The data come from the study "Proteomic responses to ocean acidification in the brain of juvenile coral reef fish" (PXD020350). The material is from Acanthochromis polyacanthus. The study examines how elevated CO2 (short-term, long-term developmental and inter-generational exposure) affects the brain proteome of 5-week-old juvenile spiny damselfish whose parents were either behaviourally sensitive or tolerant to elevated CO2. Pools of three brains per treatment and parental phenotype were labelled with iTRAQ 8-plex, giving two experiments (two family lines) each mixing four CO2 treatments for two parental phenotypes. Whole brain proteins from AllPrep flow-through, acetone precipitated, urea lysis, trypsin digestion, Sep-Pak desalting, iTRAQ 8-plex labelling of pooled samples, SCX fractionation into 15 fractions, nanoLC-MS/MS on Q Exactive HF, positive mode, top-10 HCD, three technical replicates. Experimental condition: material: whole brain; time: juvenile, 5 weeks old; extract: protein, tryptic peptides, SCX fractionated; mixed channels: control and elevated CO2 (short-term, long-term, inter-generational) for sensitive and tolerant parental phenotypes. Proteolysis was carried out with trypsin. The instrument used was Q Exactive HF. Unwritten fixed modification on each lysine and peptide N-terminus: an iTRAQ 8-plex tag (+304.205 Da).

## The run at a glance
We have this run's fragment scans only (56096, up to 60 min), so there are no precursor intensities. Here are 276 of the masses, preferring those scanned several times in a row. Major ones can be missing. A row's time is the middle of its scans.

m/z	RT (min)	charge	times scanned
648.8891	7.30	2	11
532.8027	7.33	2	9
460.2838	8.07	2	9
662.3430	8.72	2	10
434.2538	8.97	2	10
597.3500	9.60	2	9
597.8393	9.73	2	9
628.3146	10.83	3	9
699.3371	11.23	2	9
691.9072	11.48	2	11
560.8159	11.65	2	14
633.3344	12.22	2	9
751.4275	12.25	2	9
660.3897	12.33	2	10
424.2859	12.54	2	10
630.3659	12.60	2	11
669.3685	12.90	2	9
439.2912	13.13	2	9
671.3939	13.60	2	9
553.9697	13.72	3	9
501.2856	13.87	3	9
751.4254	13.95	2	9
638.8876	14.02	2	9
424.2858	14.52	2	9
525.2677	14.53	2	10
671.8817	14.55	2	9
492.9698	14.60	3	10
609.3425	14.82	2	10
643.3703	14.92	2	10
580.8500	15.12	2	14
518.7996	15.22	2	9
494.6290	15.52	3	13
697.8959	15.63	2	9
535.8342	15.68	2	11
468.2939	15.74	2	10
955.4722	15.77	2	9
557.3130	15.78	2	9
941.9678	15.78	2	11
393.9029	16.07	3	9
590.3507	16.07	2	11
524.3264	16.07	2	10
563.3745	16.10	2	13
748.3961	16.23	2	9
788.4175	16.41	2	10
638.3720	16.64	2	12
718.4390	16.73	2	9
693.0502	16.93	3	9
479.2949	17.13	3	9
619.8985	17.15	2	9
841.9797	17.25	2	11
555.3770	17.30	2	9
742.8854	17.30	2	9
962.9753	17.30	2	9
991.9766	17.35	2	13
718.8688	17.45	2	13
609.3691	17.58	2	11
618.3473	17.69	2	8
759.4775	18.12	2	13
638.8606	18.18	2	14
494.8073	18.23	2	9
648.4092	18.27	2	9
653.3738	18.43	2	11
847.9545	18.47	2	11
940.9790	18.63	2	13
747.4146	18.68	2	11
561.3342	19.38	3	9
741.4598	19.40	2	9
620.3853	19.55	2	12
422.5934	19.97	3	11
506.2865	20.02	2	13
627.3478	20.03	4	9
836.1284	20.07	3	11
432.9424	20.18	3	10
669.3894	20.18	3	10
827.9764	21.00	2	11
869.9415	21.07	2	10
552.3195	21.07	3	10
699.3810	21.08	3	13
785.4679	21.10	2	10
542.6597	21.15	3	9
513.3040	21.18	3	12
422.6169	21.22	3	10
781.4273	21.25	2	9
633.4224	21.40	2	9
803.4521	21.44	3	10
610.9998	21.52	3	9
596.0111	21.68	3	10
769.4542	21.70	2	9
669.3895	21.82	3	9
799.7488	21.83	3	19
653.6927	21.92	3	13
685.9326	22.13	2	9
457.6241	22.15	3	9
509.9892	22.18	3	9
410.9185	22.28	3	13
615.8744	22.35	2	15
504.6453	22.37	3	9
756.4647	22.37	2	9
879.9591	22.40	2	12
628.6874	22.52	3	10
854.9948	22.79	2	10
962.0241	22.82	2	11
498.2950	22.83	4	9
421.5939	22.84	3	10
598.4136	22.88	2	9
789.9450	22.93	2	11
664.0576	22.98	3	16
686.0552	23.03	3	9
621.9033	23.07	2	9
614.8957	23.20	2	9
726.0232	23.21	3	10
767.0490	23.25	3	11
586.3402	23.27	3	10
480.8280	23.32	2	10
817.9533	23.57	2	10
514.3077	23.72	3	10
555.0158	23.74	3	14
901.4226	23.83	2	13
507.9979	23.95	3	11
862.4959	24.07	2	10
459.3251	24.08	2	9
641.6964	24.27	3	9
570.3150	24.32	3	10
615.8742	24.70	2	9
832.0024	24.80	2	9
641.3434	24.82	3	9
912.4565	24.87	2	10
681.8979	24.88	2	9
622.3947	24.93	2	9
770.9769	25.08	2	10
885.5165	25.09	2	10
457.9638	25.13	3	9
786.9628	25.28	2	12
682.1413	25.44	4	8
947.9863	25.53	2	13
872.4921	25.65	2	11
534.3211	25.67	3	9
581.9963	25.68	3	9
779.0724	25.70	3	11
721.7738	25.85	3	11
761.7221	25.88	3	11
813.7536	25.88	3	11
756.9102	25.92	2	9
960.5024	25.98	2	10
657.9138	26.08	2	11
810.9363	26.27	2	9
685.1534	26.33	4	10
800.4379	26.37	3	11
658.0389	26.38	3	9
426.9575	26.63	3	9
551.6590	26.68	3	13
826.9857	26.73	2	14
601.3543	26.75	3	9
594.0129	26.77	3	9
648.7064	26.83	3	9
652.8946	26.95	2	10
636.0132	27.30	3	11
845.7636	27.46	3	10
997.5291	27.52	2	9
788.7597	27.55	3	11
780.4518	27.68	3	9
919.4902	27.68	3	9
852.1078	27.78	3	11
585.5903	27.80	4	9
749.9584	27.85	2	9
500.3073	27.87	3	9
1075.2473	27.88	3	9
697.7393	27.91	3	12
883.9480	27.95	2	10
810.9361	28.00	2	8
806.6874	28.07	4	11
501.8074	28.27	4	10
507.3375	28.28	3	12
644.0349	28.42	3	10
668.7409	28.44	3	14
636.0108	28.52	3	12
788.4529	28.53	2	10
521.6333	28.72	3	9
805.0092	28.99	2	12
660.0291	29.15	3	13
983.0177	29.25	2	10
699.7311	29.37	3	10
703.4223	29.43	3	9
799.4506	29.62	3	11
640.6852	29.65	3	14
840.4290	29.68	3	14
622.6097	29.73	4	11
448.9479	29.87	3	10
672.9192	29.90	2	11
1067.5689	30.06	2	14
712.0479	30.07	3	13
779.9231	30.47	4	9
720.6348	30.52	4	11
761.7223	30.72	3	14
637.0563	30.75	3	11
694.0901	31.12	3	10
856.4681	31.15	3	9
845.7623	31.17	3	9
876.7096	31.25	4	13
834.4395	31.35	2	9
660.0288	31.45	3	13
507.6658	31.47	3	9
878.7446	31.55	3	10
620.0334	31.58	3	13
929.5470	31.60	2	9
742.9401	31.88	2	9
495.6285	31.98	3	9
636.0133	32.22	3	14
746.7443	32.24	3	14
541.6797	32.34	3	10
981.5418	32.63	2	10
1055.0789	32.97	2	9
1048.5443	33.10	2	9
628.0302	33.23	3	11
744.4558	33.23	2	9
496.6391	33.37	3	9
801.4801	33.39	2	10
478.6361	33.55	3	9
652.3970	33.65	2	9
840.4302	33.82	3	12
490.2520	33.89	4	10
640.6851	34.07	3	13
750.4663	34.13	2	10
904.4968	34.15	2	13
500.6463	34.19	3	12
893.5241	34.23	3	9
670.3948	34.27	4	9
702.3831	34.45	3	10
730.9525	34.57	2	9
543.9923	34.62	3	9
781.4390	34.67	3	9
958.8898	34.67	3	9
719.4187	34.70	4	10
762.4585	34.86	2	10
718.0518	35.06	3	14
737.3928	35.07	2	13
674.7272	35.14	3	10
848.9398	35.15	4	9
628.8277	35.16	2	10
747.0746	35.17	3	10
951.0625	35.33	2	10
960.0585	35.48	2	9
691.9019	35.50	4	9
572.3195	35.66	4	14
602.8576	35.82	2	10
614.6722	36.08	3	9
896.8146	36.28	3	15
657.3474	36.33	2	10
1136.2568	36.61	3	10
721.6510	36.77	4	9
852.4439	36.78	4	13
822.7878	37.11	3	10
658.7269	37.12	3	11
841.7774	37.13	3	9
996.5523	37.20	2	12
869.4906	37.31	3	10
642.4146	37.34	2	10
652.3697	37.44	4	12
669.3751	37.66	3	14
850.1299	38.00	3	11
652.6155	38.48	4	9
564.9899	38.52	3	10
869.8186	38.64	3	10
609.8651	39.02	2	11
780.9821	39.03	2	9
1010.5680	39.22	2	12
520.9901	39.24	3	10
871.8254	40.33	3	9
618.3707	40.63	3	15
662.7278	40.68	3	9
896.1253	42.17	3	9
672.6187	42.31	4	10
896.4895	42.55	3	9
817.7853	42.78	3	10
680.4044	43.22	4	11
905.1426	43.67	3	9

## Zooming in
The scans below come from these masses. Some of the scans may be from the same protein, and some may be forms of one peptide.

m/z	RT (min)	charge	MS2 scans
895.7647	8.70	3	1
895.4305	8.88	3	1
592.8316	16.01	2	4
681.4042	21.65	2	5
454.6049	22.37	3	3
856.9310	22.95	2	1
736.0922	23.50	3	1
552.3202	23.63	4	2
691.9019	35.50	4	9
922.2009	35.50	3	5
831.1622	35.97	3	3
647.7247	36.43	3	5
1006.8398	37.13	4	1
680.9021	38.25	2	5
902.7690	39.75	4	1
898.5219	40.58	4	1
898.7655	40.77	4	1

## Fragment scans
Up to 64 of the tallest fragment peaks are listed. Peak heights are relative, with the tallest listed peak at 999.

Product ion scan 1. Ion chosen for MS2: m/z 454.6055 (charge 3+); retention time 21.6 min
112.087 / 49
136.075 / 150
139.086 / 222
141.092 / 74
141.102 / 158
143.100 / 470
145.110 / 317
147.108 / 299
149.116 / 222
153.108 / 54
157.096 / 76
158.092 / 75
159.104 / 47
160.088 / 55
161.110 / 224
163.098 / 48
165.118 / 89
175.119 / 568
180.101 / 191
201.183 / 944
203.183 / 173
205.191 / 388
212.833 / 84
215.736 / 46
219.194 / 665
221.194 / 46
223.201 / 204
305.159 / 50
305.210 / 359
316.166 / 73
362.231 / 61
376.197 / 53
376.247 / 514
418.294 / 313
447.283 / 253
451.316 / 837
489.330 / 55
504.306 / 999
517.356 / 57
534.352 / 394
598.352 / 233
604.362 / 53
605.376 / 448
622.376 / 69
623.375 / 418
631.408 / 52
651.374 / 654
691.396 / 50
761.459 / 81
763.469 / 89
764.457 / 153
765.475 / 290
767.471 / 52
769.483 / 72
Match: AAGFLM(+15.99)K (99%)
Protein: Phosphoglycerate kinase (A0A3Q1EC87)
Peak identities: 451.316 (y1+); 598.352 (y2+); 376.247 (b1+); 447.283 (b2+); 504.306 (b3+); 651.374 (b4+); 764.457 (b5+); 534.352 (y2-CH4SO+); 623.375 (a4+); 305.210 (intact tag)

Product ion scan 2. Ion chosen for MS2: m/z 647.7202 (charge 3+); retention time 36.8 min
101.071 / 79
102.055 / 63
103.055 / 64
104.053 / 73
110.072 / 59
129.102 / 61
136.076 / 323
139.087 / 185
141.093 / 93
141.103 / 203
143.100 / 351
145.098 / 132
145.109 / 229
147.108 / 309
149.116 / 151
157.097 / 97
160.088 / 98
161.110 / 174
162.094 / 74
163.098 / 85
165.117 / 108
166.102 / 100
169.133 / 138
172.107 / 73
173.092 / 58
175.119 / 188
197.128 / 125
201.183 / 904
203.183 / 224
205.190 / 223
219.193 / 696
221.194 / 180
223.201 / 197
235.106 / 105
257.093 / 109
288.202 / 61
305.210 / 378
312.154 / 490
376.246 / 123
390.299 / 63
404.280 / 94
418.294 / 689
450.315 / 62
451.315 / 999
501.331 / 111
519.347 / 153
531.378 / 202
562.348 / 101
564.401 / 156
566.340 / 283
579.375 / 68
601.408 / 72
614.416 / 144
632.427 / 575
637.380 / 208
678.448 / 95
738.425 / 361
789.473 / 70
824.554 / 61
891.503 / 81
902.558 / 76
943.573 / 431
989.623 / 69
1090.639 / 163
Match: ITLPVDFITADK (99%)
Protein: Phosphoglycerate kinase (A0A3Q1EC87)
Peak identities: 451.315 (y1+); 566.340 (y2+); 637.380 (y3+); 738.425 (y4+); 418.294 (b1+); 519.347 (b2+); 632.427 (b3+); 943.573 (b6+); 1090.639 (b7+); 501.331 (b2-H2O+); 614.416 (b3-H2O+); 390.299 (a1+); 312.154 (internal PVD); 305.210 (intact tag)

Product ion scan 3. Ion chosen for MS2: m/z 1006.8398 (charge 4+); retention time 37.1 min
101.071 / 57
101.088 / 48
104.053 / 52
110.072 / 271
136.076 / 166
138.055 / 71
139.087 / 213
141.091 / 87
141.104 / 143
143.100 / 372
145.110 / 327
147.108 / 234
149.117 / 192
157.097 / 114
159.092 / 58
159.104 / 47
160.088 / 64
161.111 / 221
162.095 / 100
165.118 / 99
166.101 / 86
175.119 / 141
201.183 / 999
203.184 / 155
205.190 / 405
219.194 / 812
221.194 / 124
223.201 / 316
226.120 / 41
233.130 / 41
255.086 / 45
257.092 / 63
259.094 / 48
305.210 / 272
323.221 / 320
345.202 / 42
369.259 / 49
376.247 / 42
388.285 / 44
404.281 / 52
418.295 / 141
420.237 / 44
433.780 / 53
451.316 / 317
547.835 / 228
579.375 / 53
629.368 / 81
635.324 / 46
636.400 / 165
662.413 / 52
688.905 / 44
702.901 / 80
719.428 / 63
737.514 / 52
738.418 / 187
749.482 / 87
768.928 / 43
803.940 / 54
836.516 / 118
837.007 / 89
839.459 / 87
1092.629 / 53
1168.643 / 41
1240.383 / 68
Match: KELDYFAMALEKPQRPFLAILGGAK selected as M+1 (60%); or KELDYFAMALEKPQ(+0.98)RPFLAILGGAK (25%); or none of these (15%)
The extra dalton could be deamidation or an isotope peak.
Protein: Phosphoglycerate kinase (A0A3Q1EC87)
Peak identities under the best match: 451.316 (y1+); 579.375 (y3+); 636.400 (y4+); 749.482 (y5+); 836.516 (y13++); 737.514 (b1+); 369.259 (b1++); 433.780 (b2++); 547.835 (b4++); 629.368 (b5++); 702.901 (b6++); 738.418 (b7++); 803.940 (b8++); 839.459 (b9++); 101.071 (imm Q); 104.053 (imm M); 136.076 (imm Y); 305.210 (intact tag)

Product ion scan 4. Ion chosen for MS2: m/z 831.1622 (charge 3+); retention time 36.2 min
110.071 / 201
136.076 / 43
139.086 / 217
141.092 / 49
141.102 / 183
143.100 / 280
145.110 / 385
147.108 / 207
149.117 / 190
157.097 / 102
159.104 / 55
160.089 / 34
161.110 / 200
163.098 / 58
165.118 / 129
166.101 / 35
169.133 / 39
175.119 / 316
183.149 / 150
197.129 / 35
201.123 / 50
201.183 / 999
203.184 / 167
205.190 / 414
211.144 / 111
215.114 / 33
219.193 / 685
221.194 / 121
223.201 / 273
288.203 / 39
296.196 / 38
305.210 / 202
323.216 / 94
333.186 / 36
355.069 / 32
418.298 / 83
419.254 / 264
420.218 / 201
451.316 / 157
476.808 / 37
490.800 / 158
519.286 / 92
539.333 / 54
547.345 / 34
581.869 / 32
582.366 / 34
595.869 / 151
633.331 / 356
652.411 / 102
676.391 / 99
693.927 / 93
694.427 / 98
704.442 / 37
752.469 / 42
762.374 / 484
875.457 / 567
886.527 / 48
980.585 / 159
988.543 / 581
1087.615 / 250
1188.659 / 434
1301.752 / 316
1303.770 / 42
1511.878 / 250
Match: NKEPILTVLLENVSTGR (99%)
Protein: Methyltransferase-like 26 (A0A3Q1F5L2)
Peak identities: 175.119 (y1+); 333.186 (y3+); 420.218 (y4+); 519.286 (y5+); 633.331 (y6+); 762.374 (y7+); 875.457 (y8+); 988.543 (y9+); 1087.615 (y10+); 1188.659 (y11+); 1301.752 (y12+); 1511.878 (y14+); 419.254 (b1+); 980.585 (b3+); 490.800 (b3++); 539.333 (b4++); 595.869 (b5++); 652.411 (b6++); 752.469 (b8++); 215.114 (y2-NH3+); 693.927 (b7-H2O++); 694.427 (b7-NH3++); 183.149 (internal PI-CO); 201.123 (internal TV); 211.144 (internal PI); 305.210 (intact tag)

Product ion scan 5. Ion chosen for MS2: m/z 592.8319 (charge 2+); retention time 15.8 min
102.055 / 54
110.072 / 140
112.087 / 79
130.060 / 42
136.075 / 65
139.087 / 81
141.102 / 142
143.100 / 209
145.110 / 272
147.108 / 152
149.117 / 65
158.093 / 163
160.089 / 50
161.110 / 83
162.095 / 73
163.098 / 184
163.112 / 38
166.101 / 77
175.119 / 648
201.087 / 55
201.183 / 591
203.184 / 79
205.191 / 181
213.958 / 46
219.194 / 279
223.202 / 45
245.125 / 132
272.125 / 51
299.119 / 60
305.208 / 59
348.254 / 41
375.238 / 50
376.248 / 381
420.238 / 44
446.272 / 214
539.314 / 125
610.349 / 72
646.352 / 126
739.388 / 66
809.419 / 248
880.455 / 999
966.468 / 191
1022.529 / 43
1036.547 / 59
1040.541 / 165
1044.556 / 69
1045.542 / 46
Match: AYAEAISR (99%)
Protein: Phosphoglycerate kinase (A0A3Q1EC87)
Peak identities: 175.119 (y1+); 375.238 (y3+); 446.272 (y4+); 646.352 (y6+); 809.419 (y7+); 376.248 (b1+); 539.314 (b2+); 610.349 (b3+); 739.388 (b4+); 158.093 (y1-NH3+); 245.125 (y2-NH3+); 348.254 (a1+); 272.125 (internal AEA); 102.055 (imm E); 112.087 (imm R-NH3); 136.075 (imm Y)

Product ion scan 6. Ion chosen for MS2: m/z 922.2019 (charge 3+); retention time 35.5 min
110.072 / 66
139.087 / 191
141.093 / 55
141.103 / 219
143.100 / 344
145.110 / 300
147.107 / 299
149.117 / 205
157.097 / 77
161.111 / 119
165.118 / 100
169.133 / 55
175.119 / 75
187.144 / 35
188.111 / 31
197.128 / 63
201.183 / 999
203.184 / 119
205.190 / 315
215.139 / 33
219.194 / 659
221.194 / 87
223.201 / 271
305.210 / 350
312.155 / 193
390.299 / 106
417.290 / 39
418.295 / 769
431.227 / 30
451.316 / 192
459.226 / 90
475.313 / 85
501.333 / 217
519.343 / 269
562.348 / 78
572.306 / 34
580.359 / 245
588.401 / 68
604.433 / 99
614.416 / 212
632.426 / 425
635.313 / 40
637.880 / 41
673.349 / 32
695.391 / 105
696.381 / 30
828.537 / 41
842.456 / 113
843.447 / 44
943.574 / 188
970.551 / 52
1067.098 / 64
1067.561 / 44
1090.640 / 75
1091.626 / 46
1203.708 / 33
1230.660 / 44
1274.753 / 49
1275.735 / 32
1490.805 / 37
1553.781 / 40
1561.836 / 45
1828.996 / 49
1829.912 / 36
Against scan 2, this peptide measures about 823.45 Da heavier. The peaks in common include that scan's b1+, b2+, b3+, b6+, b7+ and y1+.
Match: ITLPVDFITADKFDEK (99%)
Protein: Phosphoglycerate kinase (A0A3Q1EC87)
Peak identities: 451.316 (y1+); 580.359 (y2+); 695.391 (y3+); 842.456 (y4+); 1274.753 (y5+); 637.880 (y5++); 418.295 (b1+); 519.343 (b2+); 632.426 (b3+); 943.574 (b6+); 1090.640 (b7+); 562.348 (y2-H2O+); 501.333 (b2-H2O+); 614.416 (b3-H2O+); 390.299 (a1+); 604.433 (a3+); 312.155 (internal PVD); 572.306 (internal PVDFI); 673.349 (internal PVDFIT); 305.210 (intact tag)

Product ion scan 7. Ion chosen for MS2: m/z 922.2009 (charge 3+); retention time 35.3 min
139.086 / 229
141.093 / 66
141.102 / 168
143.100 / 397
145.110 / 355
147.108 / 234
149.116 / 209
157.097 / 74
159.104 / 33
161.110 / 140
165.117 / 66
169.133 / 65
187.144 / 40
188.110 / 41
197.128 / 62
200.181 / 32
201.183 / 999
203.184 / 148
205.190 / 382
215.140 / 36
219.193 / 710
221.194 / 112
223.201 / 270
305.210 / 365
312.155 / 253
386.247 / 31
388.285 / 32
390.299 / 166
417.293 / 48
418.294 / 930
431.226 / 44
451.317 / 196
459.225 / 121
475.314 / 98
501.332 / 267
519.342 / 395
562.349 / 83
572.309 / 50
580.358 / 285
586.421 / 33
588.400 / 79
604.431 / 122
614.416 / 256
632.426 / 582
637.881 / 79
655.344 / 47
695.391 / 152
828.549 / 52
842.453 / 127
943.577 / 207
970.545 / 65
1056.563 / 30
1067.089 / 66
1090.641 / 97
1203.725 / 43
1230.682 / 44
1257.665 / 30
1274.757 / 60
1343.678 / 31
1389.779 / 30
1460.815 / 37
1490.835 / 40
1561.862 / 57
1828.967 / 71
Same precursor as scan 6 and at about the same time. Shared peaks include scan 6's b6+, b7+, y1+, y2+, y3+, y4+, y5+ and y5++.
Match: ITLPVDFITADKFDEK (99%)
Protein: Phosphoglycerate kinase (A0A3Q1EC87)
Peak identities: 451.317 (y1+); 580.358 (y2+); 695.391 (y3+); 842.453 (y4+); 1274.757 (y5+); 637.881 (y5++); 1389.779 (y6+); 1460.815 (y7+); 1561.862 (y8+); 1067.089 (y13++); 418.294 (b1+); 519.342 (b2+); 632.426 (b3+); 828.549 (b5+); 943.577 (b6+); 1090.641 (b7+); 1203.725 (b8+); 1490.835 (b11+); 562.349 (y2-H2O+); 501.332 (b2-H2O+); 614.416 (b3-H2O+); 390.299 (a1+); 604.431 (a3+); 169.133 (internal PV-CO); 187.144 (internal TL-CO); 197.128 (internal PV); 215.140 (internal TL); 312.155 (internal PVD); 459.225 (internal PVDF); 572.309 (internal PVDFI); 305.210 (intact tag)

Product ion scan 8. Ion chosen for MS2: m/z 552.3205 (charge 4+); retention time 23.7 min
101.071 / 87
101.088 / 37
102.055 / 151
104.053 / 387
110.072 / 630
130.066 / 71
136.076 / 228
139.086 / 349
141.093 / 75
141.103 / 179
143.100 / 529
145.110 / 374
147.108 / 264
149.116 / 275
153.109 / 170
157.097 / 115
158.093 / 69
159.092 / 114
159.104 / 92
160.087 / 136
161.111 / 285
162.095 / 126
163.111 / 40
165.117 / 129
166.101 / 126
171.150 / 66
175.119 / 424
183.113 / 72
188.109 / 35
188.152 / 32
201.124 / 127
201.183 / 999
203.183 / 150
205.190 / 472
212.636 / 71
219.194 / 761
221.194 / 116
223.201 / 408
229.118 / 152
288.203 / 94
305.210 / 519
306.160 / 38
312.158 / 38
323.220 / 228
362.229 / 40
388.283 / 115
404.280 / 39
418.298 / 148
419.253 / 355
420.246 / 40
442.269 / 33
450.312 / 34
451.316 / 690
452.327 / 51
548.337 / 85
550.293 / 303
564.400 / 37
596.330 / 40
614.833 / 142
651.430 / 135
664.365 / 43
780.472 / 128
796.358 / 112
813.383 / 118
Match: NMMDKVVEVTK (99%)
Protein: Phosphoglycerate kinase (A0A3Q1EC87)
Peak identities: 451.316 (y1+); 651.430 (y3+); 780.472 (y4+); 419.253 (b1+); 550.293 (b2+); 796.358 (b4+); 614.833 (b5++); 664.365 (b6++); 102.055 (imm E); 104.053 (imm M); 305.210 (intact tag)

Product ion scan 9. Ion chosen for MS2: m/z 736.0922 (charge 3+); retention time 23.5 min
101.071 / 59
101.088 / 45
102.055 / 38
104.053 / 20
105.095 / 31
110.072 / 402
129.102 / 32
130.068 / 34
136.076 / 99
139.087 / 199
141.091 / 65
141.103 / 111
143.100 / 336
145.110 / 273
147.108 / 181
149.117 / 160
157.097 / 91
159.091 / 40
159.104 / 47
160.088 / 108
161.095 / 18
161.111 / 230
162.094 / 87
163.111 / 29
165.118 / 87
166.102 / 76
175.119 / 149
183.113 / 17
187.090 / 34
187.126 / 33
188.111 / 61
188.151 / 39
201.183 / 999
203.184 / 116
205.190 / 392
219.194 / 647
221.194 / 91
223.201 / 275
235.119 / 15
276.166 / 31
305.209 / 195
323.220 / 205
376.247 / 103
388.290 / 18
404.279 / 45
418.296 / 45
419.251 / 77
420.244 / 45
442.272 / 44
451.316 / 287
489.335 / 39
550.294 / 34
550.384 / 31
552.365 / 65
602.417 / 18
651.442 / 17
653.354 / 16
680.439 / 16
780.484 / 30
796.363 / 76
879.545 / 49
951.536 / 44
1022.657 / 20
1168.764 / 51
Same neutral mass as scan 8, at another charge and at about the same time. The peaks in common include that scan's b1+, b2+, b4+, y1+, y3+ and y4+.
Match: NMMDKVVEVTK (90%)
Protein: Phosphoglycerate kinase (A0A3Q1EC87)
Peak identities: 451.316 (y1+); 552.365 (y2+); 651.442 (y3+); 780.484 (y4+); 879.545 (y5+); 419.251 (b1+); 550.294 (b2+); 796.363 (b4+); 653.354 (a3+); 102.055 (imm E); 104.053 (imm M); 305.209 (intact tag)

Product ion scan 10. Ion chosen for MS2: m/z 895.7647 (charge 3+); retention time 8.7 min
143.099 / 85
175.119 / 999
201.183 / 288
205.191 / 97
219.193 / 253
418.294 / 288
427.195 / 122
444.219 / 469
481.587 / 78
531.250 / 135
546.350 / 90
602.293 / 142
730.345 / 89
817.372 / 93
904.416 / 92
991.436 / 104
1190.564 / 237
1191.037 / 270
Match: LQSRPGSGSSSGSSNSSSQASPGDR selected as M+1 (85%); or none of these (15%)
Protein: non-specific serine/threonine protein kinase (MAP4K4, A0A3Q1EXC5)
Peak identities: 175.119 (y1+); 444.219 (y4+); 531.250 (y5+); 602.293 (y6+); 730.345 (y7+); 817.372 (y8+); 904.416 (y9+); 991.436 (y10+); 418.294 (b1+); 546.350 (b2+); 427.195 (y4-NH3+)

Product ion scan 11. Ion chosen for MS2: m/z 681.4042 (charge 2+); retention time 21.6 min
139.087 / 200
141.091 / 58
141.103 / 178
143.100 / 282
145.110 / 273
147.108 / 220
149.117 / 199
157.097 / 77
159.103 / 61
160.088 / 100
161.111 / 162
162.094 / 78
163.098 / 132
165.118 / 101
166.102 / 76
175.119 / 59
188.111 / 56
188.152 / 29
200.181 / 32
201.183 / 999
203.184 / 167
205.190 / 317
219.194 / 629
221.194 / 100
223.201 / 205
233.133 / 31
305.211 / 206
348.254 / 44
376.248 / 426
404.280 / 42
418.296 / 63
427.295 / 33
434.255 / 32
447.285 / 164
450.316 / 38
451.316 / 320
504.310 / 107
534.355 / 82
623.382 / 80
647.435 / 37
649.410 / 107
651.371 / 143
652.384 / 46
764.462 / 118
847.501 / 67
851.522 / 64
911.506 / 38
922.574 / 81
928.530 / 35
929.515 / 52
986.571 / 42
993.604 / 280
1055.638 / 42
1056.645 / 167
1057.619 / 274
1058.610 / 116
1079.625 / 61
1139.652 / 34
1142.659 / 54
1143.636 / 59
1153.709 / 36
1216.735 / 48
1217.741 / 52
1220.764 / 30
The same neutral mass as scan 1, in a different charge state and at about the same time. The peaks in common include scan 1's b1+, b2+, b3+, b4+, b5+ and y1+.
Match: AAGFLM(+15.99)K (99%)
Protein: Phosphoglycerate kinase (A0A3Q1EC87)
Peak identities: 451.316 (y1+); 986.571 (y6+); 376.248 (b1+); 447.285 (b2+); 504.310 (b3+); 651.371 (b4+); 764.462 (b5+); 911.506 (b6+); 534.355 (y2-CH4SO+); 647.435 (y3-CH4SO+); 847.501 (b6-CH4SO+); 348.254 (a1+); 623.382 (a4+); 649.410 (precursor-CH4SO++); 305.211 (intact tag)

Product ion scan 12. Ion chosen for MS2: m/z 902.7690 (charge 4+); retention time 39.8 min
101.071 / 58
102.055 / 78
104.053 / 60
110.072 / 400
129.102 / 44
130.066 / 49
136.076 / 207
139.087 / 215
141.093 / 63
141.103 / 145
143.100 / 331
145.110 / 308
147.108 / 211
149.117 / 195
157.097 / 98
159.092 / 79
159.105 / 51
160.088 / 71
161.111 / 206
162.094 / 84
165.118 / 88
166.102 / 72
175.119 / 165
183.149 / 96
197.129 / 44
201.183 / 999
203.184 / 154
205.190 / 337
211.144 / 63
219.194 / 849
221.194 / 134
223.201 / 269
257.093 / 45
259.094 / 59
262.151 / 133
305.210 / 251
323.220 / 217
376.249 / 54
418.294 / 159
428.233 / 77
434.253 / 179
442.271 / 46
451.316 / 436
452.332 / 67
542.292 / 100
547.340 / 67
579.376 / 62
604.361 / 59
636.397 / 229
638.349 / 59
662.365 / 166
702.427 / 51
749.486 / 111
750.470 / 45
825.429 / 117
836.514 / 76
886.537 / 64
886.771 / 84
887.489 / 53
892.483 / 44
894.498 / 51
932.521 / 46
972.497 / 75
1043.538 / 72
Match: ELDYFAM(+15.99)ALEKPQRPFLAILGGAK selected as M+1 (90%)
Protein: Phosphoglycerate kinase (A0A3Q1EC87)
Peak identities: 451.316 (y1+); 579.376 (y3+); 636.397 (y4+); 749.486 (y5+); 836.514 (y13++); 434.253 (b1+); 547.340 (b2+); 662.365 (b3+); 825.429 (b4+); 972.497 (b5+); 1043.538 (b6+); 101.071 (imm Q); 102.055 (imm E); 104.053 (imm M); 136.076 (imm Y); 305.210 (intact tag)

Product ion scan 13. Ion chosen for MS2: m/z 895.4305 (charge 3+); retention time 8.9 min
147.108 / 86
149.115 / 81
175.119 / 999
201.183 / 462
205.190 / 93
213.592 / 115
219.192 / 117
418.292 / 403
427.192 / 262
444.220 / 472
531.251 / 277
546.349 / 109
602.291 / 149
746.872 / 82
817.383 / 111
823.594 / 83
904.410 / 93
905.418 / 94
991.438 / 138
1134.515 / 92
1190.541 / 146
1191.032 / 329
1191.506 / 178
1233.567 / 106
Match: LQSRPGSGSSSGSSNSSSQASPGDR (90%)
Protein: non-specific serine/threonine protein kinase (MAP4K4, A0A3Q1EXC5)
Peak identities: 175.119 (y1+); 444.220 (y4+); 531.251 (y5+); 602.291 (y6+); 817.383 (y8+); 904.410 (y9+); 991.438 (y10+); 418.292 (b1+); 546.349 (b2+); 746.872 (b13++); 427.192 (y4-NH3+); 905.418 (y9+ isotope)

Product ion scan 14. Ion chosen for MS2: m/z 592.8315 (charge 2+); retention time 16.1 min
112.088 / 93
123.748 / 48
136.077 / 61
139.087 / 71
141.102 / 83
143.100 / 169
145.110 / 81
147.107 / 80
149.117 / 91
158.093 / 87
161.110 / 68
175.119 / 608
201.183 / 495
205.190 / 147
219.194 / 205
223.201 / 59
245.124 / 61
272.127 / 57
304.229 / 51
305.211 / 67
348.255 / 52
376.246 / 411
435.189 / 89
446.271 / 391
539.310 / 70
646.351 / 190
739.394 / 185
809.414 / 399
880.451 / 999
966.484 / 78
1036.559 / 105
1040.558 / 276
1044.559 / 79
Same precursor as scan 5 and at about the same time. Recurring here: that scan's b1+, b2+, b4+, y1+, y4+, y6+ and y7+.
Match: AYAEAISR (98%)
Protein: Phosphoglycerate kinase (A0A3Q1EC87)
Peak identities: 175.119 (y1+); 446.271 (y4+); 646.351 (y6+); 809.414 (y7+); 376.246 (b1+); 539.310 (b2+); 739.394 (b4+); 158.093 (y1-NH3+); 245.124 (y2-NH3+); 348.255 (a1+); 435.189 (internal YAEA); 112.088 (imm R-NH3); 136.077 (imm Y); 305.211 (intact tag)

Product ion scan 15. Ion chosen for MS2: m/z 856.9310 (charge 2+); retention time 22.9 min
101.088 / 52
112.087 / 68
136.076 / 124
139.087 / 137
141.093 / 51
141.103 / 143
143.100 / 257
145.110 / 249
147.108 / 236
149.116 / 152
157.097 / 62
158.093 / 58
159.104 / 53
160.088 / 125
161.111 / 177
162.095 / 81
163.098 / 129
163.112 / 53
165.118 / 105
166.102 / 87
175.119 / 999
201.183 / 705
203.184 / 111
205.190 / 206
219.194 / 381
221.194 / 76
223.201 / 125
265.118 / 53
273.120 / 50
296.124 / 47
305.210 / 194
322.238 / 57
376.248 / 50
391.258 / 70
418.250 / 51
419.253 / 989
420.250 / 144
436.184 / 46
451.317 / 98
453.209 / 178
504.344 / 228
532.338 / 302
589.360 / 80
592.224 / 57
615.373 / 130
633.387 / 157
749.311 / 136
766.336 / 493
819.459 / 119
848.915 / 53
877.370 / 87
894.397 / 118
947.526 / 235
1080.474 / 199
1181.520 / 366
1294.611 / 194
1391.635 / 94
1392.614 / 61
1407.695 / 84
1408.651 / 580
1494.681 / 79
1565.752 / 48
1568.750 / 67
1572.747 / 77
Match: NITWQPSEYDR (99%)
Protein: Methyltransferase-like 26 (A0A3Q1F5L2)
Peak identities: 175.119 (y1+); 453.209 (y3+); 766.336 (y6+); 894.397 (y7+); 1080.474 (y8+); 1181.520 (y9+); 1294.611 (y10+); 419.253 (b1+); 532.338 (b2+); 633.387 (b3+); 819.459 (b4+); 947.526 (b5+); 158.093 (y1-NH3+); 273.120 (y2-NH3+); 436.184 (y3-NH3+); 749.311 (y6-NH3+); 877.370 (y7-NH3+); 615.373 (b3-H2O+); 391.258 (a1+); 504.344 (a2+); 592.224 (internal PSEYD); 112.087 (imm R-NH3); 136.076 (imm Y); 305.210 (intact tag)

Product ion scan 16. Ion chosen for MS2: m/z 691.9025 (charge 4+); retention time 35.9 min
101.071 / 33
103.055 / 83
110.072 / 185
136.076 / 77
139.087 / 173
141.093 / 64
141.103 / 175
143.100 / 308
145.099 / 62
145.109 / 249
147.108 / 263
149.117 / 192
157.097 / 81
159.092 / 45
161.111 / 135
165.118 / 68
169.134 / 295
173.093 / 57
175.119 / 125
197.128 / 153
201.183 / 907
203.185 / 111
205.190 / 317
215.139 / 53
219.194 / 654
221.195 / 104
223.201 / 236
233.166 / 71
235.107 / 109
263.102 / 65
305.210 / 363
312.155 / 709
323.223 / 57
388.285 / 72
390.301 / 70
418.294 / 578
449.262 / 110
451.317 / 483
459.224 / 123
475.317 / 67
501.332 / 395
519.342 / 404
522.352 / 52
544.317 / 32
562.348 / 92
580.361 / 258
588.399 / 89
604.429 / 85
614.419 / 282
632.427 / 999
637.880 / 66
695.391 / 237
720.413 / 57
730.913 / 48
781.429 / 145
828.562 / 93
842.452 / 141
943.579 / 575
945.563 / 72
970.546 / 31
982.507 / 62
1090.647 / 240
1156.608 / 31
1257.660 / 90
Same neutral mass as scan 7, in a different charge state. Shared peaks include that scan's b5+, b6+, b7+, y1+, y2+, y3+, y4+ and y5++.
Match: ITLPVDFITADKFDEK (99%)
Protein: Phosphoglycerate kinase (A0A3Q1EC87)
Peak identities: 451.317 (y1+); 580.361 (y2+); 695.391 (y3+); 842.452 (y4+); 637.880 (y5++); 730.913 (y7++); 781.429 (y8++); 418.294 (b1+); 519.342 (b2+); 632.427 (b3+); 828.562 (b5+); 943.579 (b6+); 1090.647 (b7+); 562.348 (y2-H2O+); 501.332 (b2-H2O+); 614.419 (b3-H2O+); 390.301 (a1+); 604.429 (a3+); 169.134 (internal PV-CO); 173.093 (internal TA); 197.128 (internal PV); 215.139 (internal TL); 235.107 (internal DF-CO); 263.102 (internal DF); 312.155 (internal PVD); 459.224 (internal PVDF); 720.413 (internal TADK); 305.210 (intact tag)

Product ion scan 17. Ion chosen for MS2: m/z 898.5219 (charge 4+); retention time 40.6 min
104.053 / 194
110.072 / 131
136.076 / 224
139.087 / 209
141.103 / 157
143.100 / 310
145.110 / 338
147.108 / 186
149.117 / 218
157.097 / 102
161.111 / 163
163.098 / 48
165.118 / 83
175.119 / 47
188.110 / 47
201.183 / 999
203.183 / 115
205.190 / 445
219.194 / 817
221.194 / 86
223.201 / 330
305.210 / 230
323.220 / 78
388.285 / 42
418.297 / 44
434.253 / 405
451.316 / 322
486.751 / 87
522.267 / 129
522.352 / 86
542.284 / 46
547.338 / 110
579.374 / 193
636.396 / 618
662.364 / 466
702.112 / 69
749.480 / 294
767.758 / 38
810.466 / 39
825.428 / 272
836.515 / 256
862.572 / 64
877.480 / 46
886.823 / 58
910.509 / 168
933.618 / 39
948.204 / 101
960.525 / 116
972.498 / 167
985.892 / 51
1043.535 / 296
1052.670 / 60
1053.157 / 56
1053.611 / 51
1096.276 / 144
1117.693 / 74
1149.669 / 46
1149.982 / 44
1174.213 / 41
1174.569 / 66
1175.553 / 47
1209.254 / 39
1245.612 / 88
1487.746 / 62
Match: ELDYFAMALEKPQRPFLAILGGAK (99%)
Protein: Phosphoglycerate kinase (A0A3Q1EC87)
Peak identities: 451.316 (y1+); 522.352 (y2+); 579.374 (y3+); 636.396 (y4+); 749.480 (y5+); 862.572 (y6+); 933.618 (y7+); 836.515 (y13++); 1052.670 (y14++); 702.112 (y14+++); 1209.254 (y17++); 434.253 (b1+); 547.338 (b2+); 662.364 (b3+); 825.428 (b4+); 972.498 (b5+); 1043.535 (b6+); 1174.569 (b7+); 1245.612 (b8+); 1487.746 (b10+); 960.525 (b11++); 767.758 (b14+++); 886.823 (b17+++); 910.509 (b18+++); 948.204 (b19+++); 985.892 (b20+++); 104.053 (imm M); 136.076 (imm Y); 305.210 (intact tag)

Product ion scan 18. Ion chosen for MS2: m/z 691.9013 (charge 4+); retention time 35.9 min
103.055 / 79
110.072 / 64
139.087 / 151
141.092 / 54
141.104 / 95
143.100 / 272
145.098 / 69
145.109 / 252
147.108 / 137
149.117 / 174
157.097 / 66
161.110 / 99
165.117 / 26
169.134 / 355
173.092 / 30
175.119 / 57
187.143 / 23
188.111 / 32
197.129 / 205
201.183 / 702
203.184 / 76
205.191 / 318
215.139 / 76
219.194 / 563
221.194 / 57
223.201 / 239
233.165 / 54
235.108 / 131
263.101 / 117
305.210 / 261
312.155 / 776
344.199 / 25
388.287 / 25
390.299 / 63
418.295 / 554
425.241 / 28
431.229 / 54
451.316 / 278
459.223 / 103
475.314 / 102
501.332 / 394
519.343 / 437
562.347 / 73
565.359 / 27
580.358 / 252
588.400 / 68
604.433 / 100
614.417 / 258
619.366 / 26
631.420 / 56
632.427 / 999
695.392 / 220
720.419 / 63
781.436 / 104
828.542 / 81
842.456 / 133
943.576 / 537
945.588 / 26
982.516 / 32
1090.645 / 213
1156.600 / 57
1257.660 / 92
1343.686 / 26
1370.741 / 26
Same neutral mass as scan 7, in a different charge state. Recurring here: scan 7's b3+, b5+, b6+, b7+, y1+, y2+, y3+ and y4+.
Match: ITLPVDFITADKFDEK (99%)
Protein: Phosphoglycerate kinase (A0A3Q1EC87)
Peak identities: 451.316 (y1+); 580.358 (y2+); 695.392 (y3+); 842.456 (y4+); 781.436 (y8++); 418.295 (b1+); 519.343 (b2+); 632.427 (b3+); 828.542 (b5+); 943.576 (b6+); 1090.645 (b7+); 562.347 (y2-H2O+); 501.332 (b2-H2O+); 614.417 (b3-H2O+); 390.299 (a1+); 604.433 (a3+); 145.098 (internal TA-CO); 169.134 (internal PV-CO); 173.092 (internal TA); 187.143 (internal TL-CO); 197.129 (internal PV); 215.139 (internal TL); 235.108 (internal DF-CO); 263.101 (internal DF); 312.155 (internal PVD); 425.241 (internal LPVD); 459.223 (internal PVDF); 619.366 (internal ADK); 720.419 (internal TADK); 305.210 (intact tag)

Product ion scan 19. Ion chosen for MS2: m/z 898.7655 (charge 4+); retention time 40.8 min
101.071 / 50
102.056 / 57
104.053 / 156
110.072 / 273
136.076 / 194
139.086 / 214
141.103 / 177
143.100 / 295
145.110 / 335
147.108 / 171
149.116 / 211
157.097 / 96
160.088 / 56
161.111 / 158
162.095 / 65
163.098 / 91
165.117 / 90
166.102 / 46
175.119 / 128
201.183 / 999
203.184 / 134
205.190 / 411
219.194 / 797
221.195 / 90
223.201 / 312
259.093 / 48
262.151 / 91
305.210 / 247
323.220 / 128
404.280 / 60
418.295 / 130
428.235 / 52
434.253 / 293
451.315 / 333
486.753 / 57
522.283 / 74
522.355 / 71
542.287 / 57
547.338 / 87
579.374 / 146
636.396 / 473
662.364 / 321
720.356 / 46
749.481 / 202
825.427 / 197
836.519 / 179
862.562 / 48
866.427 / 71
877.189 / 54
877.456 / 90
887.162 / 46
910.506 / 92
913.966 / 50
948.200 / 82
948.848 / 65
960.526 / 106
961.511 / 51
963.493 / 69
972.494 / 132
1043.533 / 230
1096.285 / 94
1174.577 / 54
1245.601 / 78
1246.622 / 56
Match: ELDYFAMALEKPQRPFLAILGGAK selected as M+1 (95%)
Protein: Phosphoglycerate kinase (A0A3Q1EC87)
Peak identities: 451.315 (y1+); 522.355 (y2+); 579.374 (y3+); 636.396 (y4+); 749.481 (y5+); 862.562 (y6+); 836.519 (y13++); 434.253 (b1+); 547.338 (b2+); 662.364 (b3+); 825.427 (b4+); 972.494 (b5+); 1043.533 (b6+); 1174.577 (b7+); 1245.601 (b8+); 960.526 (b11++); 910.506 (b18+++); 948.200 (b19+++); 101.071 (imm Q); 102.056 (imm E); 104.053 (imm M); 136.076 (imm Y); 305.210 (intact tag)

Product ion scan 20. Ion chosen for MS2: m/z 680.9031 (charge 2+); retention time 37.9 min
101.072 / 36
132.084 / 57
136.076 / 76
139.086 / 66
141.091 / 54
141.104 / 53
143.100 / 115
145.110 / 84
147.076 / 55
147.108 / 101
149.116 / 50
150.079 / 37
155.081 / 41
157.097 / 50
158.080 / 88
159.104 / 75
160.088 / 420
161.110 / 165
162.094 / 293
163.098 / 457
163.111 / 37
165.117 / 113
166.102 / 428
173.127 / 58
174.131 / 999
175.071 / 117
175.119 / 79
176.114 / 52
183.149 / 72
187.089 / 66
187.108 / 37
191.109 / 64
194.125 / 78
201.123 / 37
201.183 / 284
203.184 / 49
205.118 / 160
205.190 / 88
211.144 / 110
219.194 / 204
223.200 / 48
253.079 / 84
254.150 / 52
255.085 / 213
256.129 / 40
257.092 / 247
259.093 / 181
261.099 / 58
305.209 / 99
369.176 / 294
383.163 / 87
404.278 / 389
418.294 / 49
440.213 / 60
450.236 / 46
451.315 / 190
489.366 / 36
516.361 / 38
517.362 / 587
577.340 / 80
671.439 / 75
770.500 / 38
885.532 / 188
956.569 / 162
Match: VLPGVDALSSV (99%)
Protein: Phosphoglycerate kinase (A0A3Q1EC87)
Peak identities: 205.118 (y2+); 404.278 (b1+); 517.362 (b2+); 671.439 (b4+); 770.500 (b5+); 885.532 (b6+); 956.569 (b7+); 187.108 (y2-H2O+); 489.366 (a2+); 305.209 (intact tag)

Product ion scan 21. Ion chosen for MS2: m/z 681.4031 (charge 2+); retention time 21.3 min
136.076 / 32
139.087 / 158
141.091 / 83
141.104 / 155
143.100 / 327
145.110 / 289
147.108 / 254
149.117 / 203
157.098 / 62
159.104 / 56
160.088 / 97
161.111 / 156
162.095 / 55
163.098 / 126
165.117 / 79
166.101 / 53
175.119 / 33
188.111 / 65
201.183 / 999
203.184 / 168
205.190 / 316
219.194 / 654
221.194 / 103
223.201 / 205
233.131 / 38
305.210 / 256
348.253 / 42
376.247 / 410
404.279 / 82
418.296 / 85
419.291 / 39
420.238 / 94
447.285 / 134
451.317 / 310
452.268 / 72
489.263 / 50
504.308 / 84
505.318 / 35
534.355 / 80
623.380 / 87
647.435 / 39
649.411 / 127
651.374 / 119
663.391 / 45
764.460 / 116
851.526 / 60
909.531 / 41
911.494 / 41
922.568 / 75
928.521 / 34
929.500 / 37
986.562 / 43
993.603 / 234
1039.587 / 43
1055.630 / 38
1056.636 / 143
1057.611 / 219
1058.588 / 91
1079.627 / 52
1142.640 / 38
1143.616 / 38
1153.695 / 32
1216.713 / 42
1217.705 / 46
Same precursor as scan 11 and at about the same time. Shared peaks include that scan's b1+, b2+, b3+, b4+, b5+, b6+, y1+ and y6+.
Match: AAGFLM(+15.99)K (99%)
Protein: Phosphoglycerate kinase (A0A3Q1EC87)
Peak identities: 451.317 (y1+); 986.562 (y6+); 376.247 (b1+); 447.285 (b2+); 504.308 (b3+); 651.374 (b4+); 764.460 (b5+); 911.494 (b6+); 534.355 (y2-CH4SO+); 647.435 (y3-CH4SO+); 851.526 (y5-CH4SO+); 922.568 (y6-CH4SO+); 348.253 (a1+); 419.291 (a2+); 623.380 (a4+); 305.210 (intact tag)

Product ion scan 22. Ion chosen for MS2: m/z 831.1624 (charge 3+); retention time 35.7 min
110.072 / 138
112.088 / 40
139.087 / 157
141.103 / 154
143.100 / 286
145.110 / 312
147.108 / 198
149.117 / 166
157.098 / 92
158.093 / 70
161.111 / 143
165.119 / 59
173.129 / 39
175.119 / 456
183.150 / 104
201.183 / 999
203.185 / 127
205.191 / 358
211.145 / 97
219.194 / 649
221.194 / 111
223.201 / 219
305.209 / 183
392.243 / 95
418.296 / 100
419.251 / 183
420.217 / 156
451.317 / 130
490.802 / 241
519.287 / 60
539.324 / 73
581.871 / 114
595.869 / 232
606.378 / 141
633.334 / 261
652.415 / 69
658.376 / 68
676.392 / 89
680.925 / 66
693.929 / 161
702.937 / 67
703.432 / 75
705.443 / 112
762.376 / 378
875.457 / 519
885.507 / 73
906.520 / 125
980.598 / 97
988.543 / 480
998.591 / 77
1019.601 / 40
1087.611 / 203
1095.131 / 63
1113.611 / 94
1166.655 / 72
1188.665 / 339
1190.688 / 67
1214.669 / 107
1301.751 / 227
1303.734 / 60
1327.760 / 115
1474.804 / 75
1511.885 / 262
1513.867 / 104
Same precursor as scan 4 and at about the same time. The peaks in common include that scan's y6+, y7+, y8+, y9+, y10+, y11+, y12+ and y14+.
Match: NKEPILTVLLENVSTGR (99%)
Protein: Methyltransferase-like 26 (A0A3Q1F5L2)
Peak identities: 175.119 (y1+); 420.217 (y4+); 519.287 (y5+); 633.334 (y6+); 762.376 (y7+); 875.457 (y8+); 988.543 (y9+); 1087.611 (y10+); 1188.665 (y11+); 1301.751 (y12+); 1511.885 (y14+); 419.251 (b1+); 980.598 (b3+); 490.802 (b3++); 539.324 (b4++); 595.869 (b5++); 652.415 (b6++); 702.937 (b7++); 158.093 (y1-NH3+); 693.929 (b7-H2O++); 183.150 (internal PI-CO); 211.145 (internal PI); 112.088 (imm R-NH3)
Probable co-eluting peptide: STLVNSLFLTDLYKDR [z=3] - 606.378 (b3+); 705.443 (b4+); 885.507 (y4+); 906.520 (b6+); 998.591 (y5+); 1019.601 (b7+); 1214.669 (y7+); 1327.760 (y8+)

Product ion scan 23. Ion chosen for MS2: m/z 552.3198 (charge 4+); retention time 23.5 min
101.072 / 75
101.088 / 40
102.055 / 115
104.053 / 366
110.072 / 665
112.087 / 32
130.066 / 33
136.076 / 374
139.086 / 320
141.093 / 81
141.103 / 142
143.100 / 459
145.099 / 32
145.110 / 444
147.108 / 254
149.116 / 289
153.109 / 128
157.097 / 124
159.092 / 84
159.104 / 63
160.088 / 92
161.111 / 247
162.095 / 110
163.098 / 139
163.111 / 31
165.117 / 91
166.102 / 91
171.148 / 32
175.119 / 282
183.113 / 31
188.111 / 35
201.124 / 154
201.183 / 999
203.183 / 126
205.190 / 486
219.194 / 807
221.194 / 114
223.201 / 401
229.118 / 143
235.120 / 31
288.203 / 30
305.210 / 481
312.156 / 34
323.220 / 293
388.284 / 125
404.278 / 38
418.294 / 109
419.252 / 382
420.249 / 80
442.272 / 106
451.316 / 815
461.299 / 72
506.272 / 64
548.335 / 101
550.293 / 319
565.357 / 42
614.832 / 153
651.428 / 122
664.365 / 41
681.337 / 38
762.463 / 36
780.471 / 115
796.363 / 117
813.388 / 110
The same precursor as scan 8 and at about the same time. Recurring here: that scan's b1+, b2+, b4+, b5++, b6++, y1+, y3+ and y4+.
Match: NMMDKVVEVTK (99%)
Protein: Phosphoglycerate kinase (A0A3Q1EC87)
Peak identities: 451.316 (y1+); 651.428 (y3+); 780.471 (y4+); 419.252 (b1+); 550.293 (b2+); 681.337 (b3+); 796.363 (b4+); 614.832 (b5++); 664.365 (b6++); 762.463 (y4-H2O+); 102.055 (imm E); 104.053 (imm M); 305.210 (intact tag)

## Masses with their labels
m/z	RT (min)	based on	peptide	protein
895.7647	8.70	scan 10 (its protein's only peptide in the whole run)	LQSRPGSGSSSGSSNSSSQASPGDR selected as M+1	MAP4K4 (rests on one peptide)
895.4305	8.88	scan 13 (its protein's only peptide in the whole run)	LQSRPGSGSSSGSSNSSSQASPGDR	MAP4K4 (rests on one peptide)
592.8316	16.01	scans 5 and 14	AYAEAISR	Phosphoglycerate kinase (A0A3Q1EC87)
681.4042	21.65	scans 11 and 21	AAGFLM(+15.99)K	Phosphoglycerate kinase (A0A3Q1EC87)
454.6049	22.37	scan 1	AAGFLM(+15.99)K	Phosphoglycerate kinase (A0A3Q1EC87)
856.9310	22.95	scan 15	NITWQPSEYDR	Methyltransferase-like 26 (A0A3Q1F5L2)
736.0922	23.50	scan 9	NMMDKVVEVTK	Phosphoglycerate kinase (A0A3Q1EC87)
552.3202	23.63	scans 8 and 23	NMMDKVVEVTK	Phosphoglycerate kinase (A0A3Q1EC87)
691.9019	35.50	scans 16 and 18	ITLPVDFITADKFDEK	Phosphoglycerate kinase (A0A3Q1EC87)
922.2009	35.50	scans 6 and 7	ITLPVDFITADKFDEK	Phosphoglycerate kinase (A0A3Q1EC87)
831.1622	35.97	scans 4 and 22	NKEPILTVLLENVSTGR	Methyltransferase-like 26 (A0A3Q1F5L2)
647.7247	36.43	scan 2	ITLPVDFITADK	Phosphoglycerate kinase (A0A3Q1EC87)
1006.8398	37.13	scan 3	KELDYFAMALEKPQRPFLAILGGAK selected as M+1 (uncertain)	Phosphoglycerate kinase (A0A3Q1EC87)
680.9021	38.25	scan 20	VLPGVDALSSV	Phosphoglycerate kinase (A0A3Q1EC87)
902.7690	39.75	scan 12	ELDYFAM(+15.99)ALEKPQRPFLAILGGAK selected as M+1	Phosphoglycerate kinase (A0A3Q1EC87)
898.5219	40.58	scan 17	ELDYFAMALEKPQRPFLAILGGAK	Phosphoglycerate kinase (A0A3Q1EC87)
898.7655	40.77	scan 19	ELDYFAMALEKPQRPFLAILGGAK selected as M+1	Phosphoglycerate kinase (A0A3Q1EC87)

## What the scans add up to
- Scans 1, 2, 3, 5, 6, 7, 8, 9, 11, 12, 14, 16, 17, 18, 19, 20, 21 and 23: 8 peptides of Phosphoglycerate kinase (A0A3Q1EC87). These scans cover residues 185-216, 280-295, 323-330, 354-364 and 407-417 of its 417 residues.
- Scans 4, 15 and 22: 2 peptides of Methyltransferase-like 26 (A0A3Q1F5L2). These scans cover residues 60-76 and 100-110 of its 256 residues.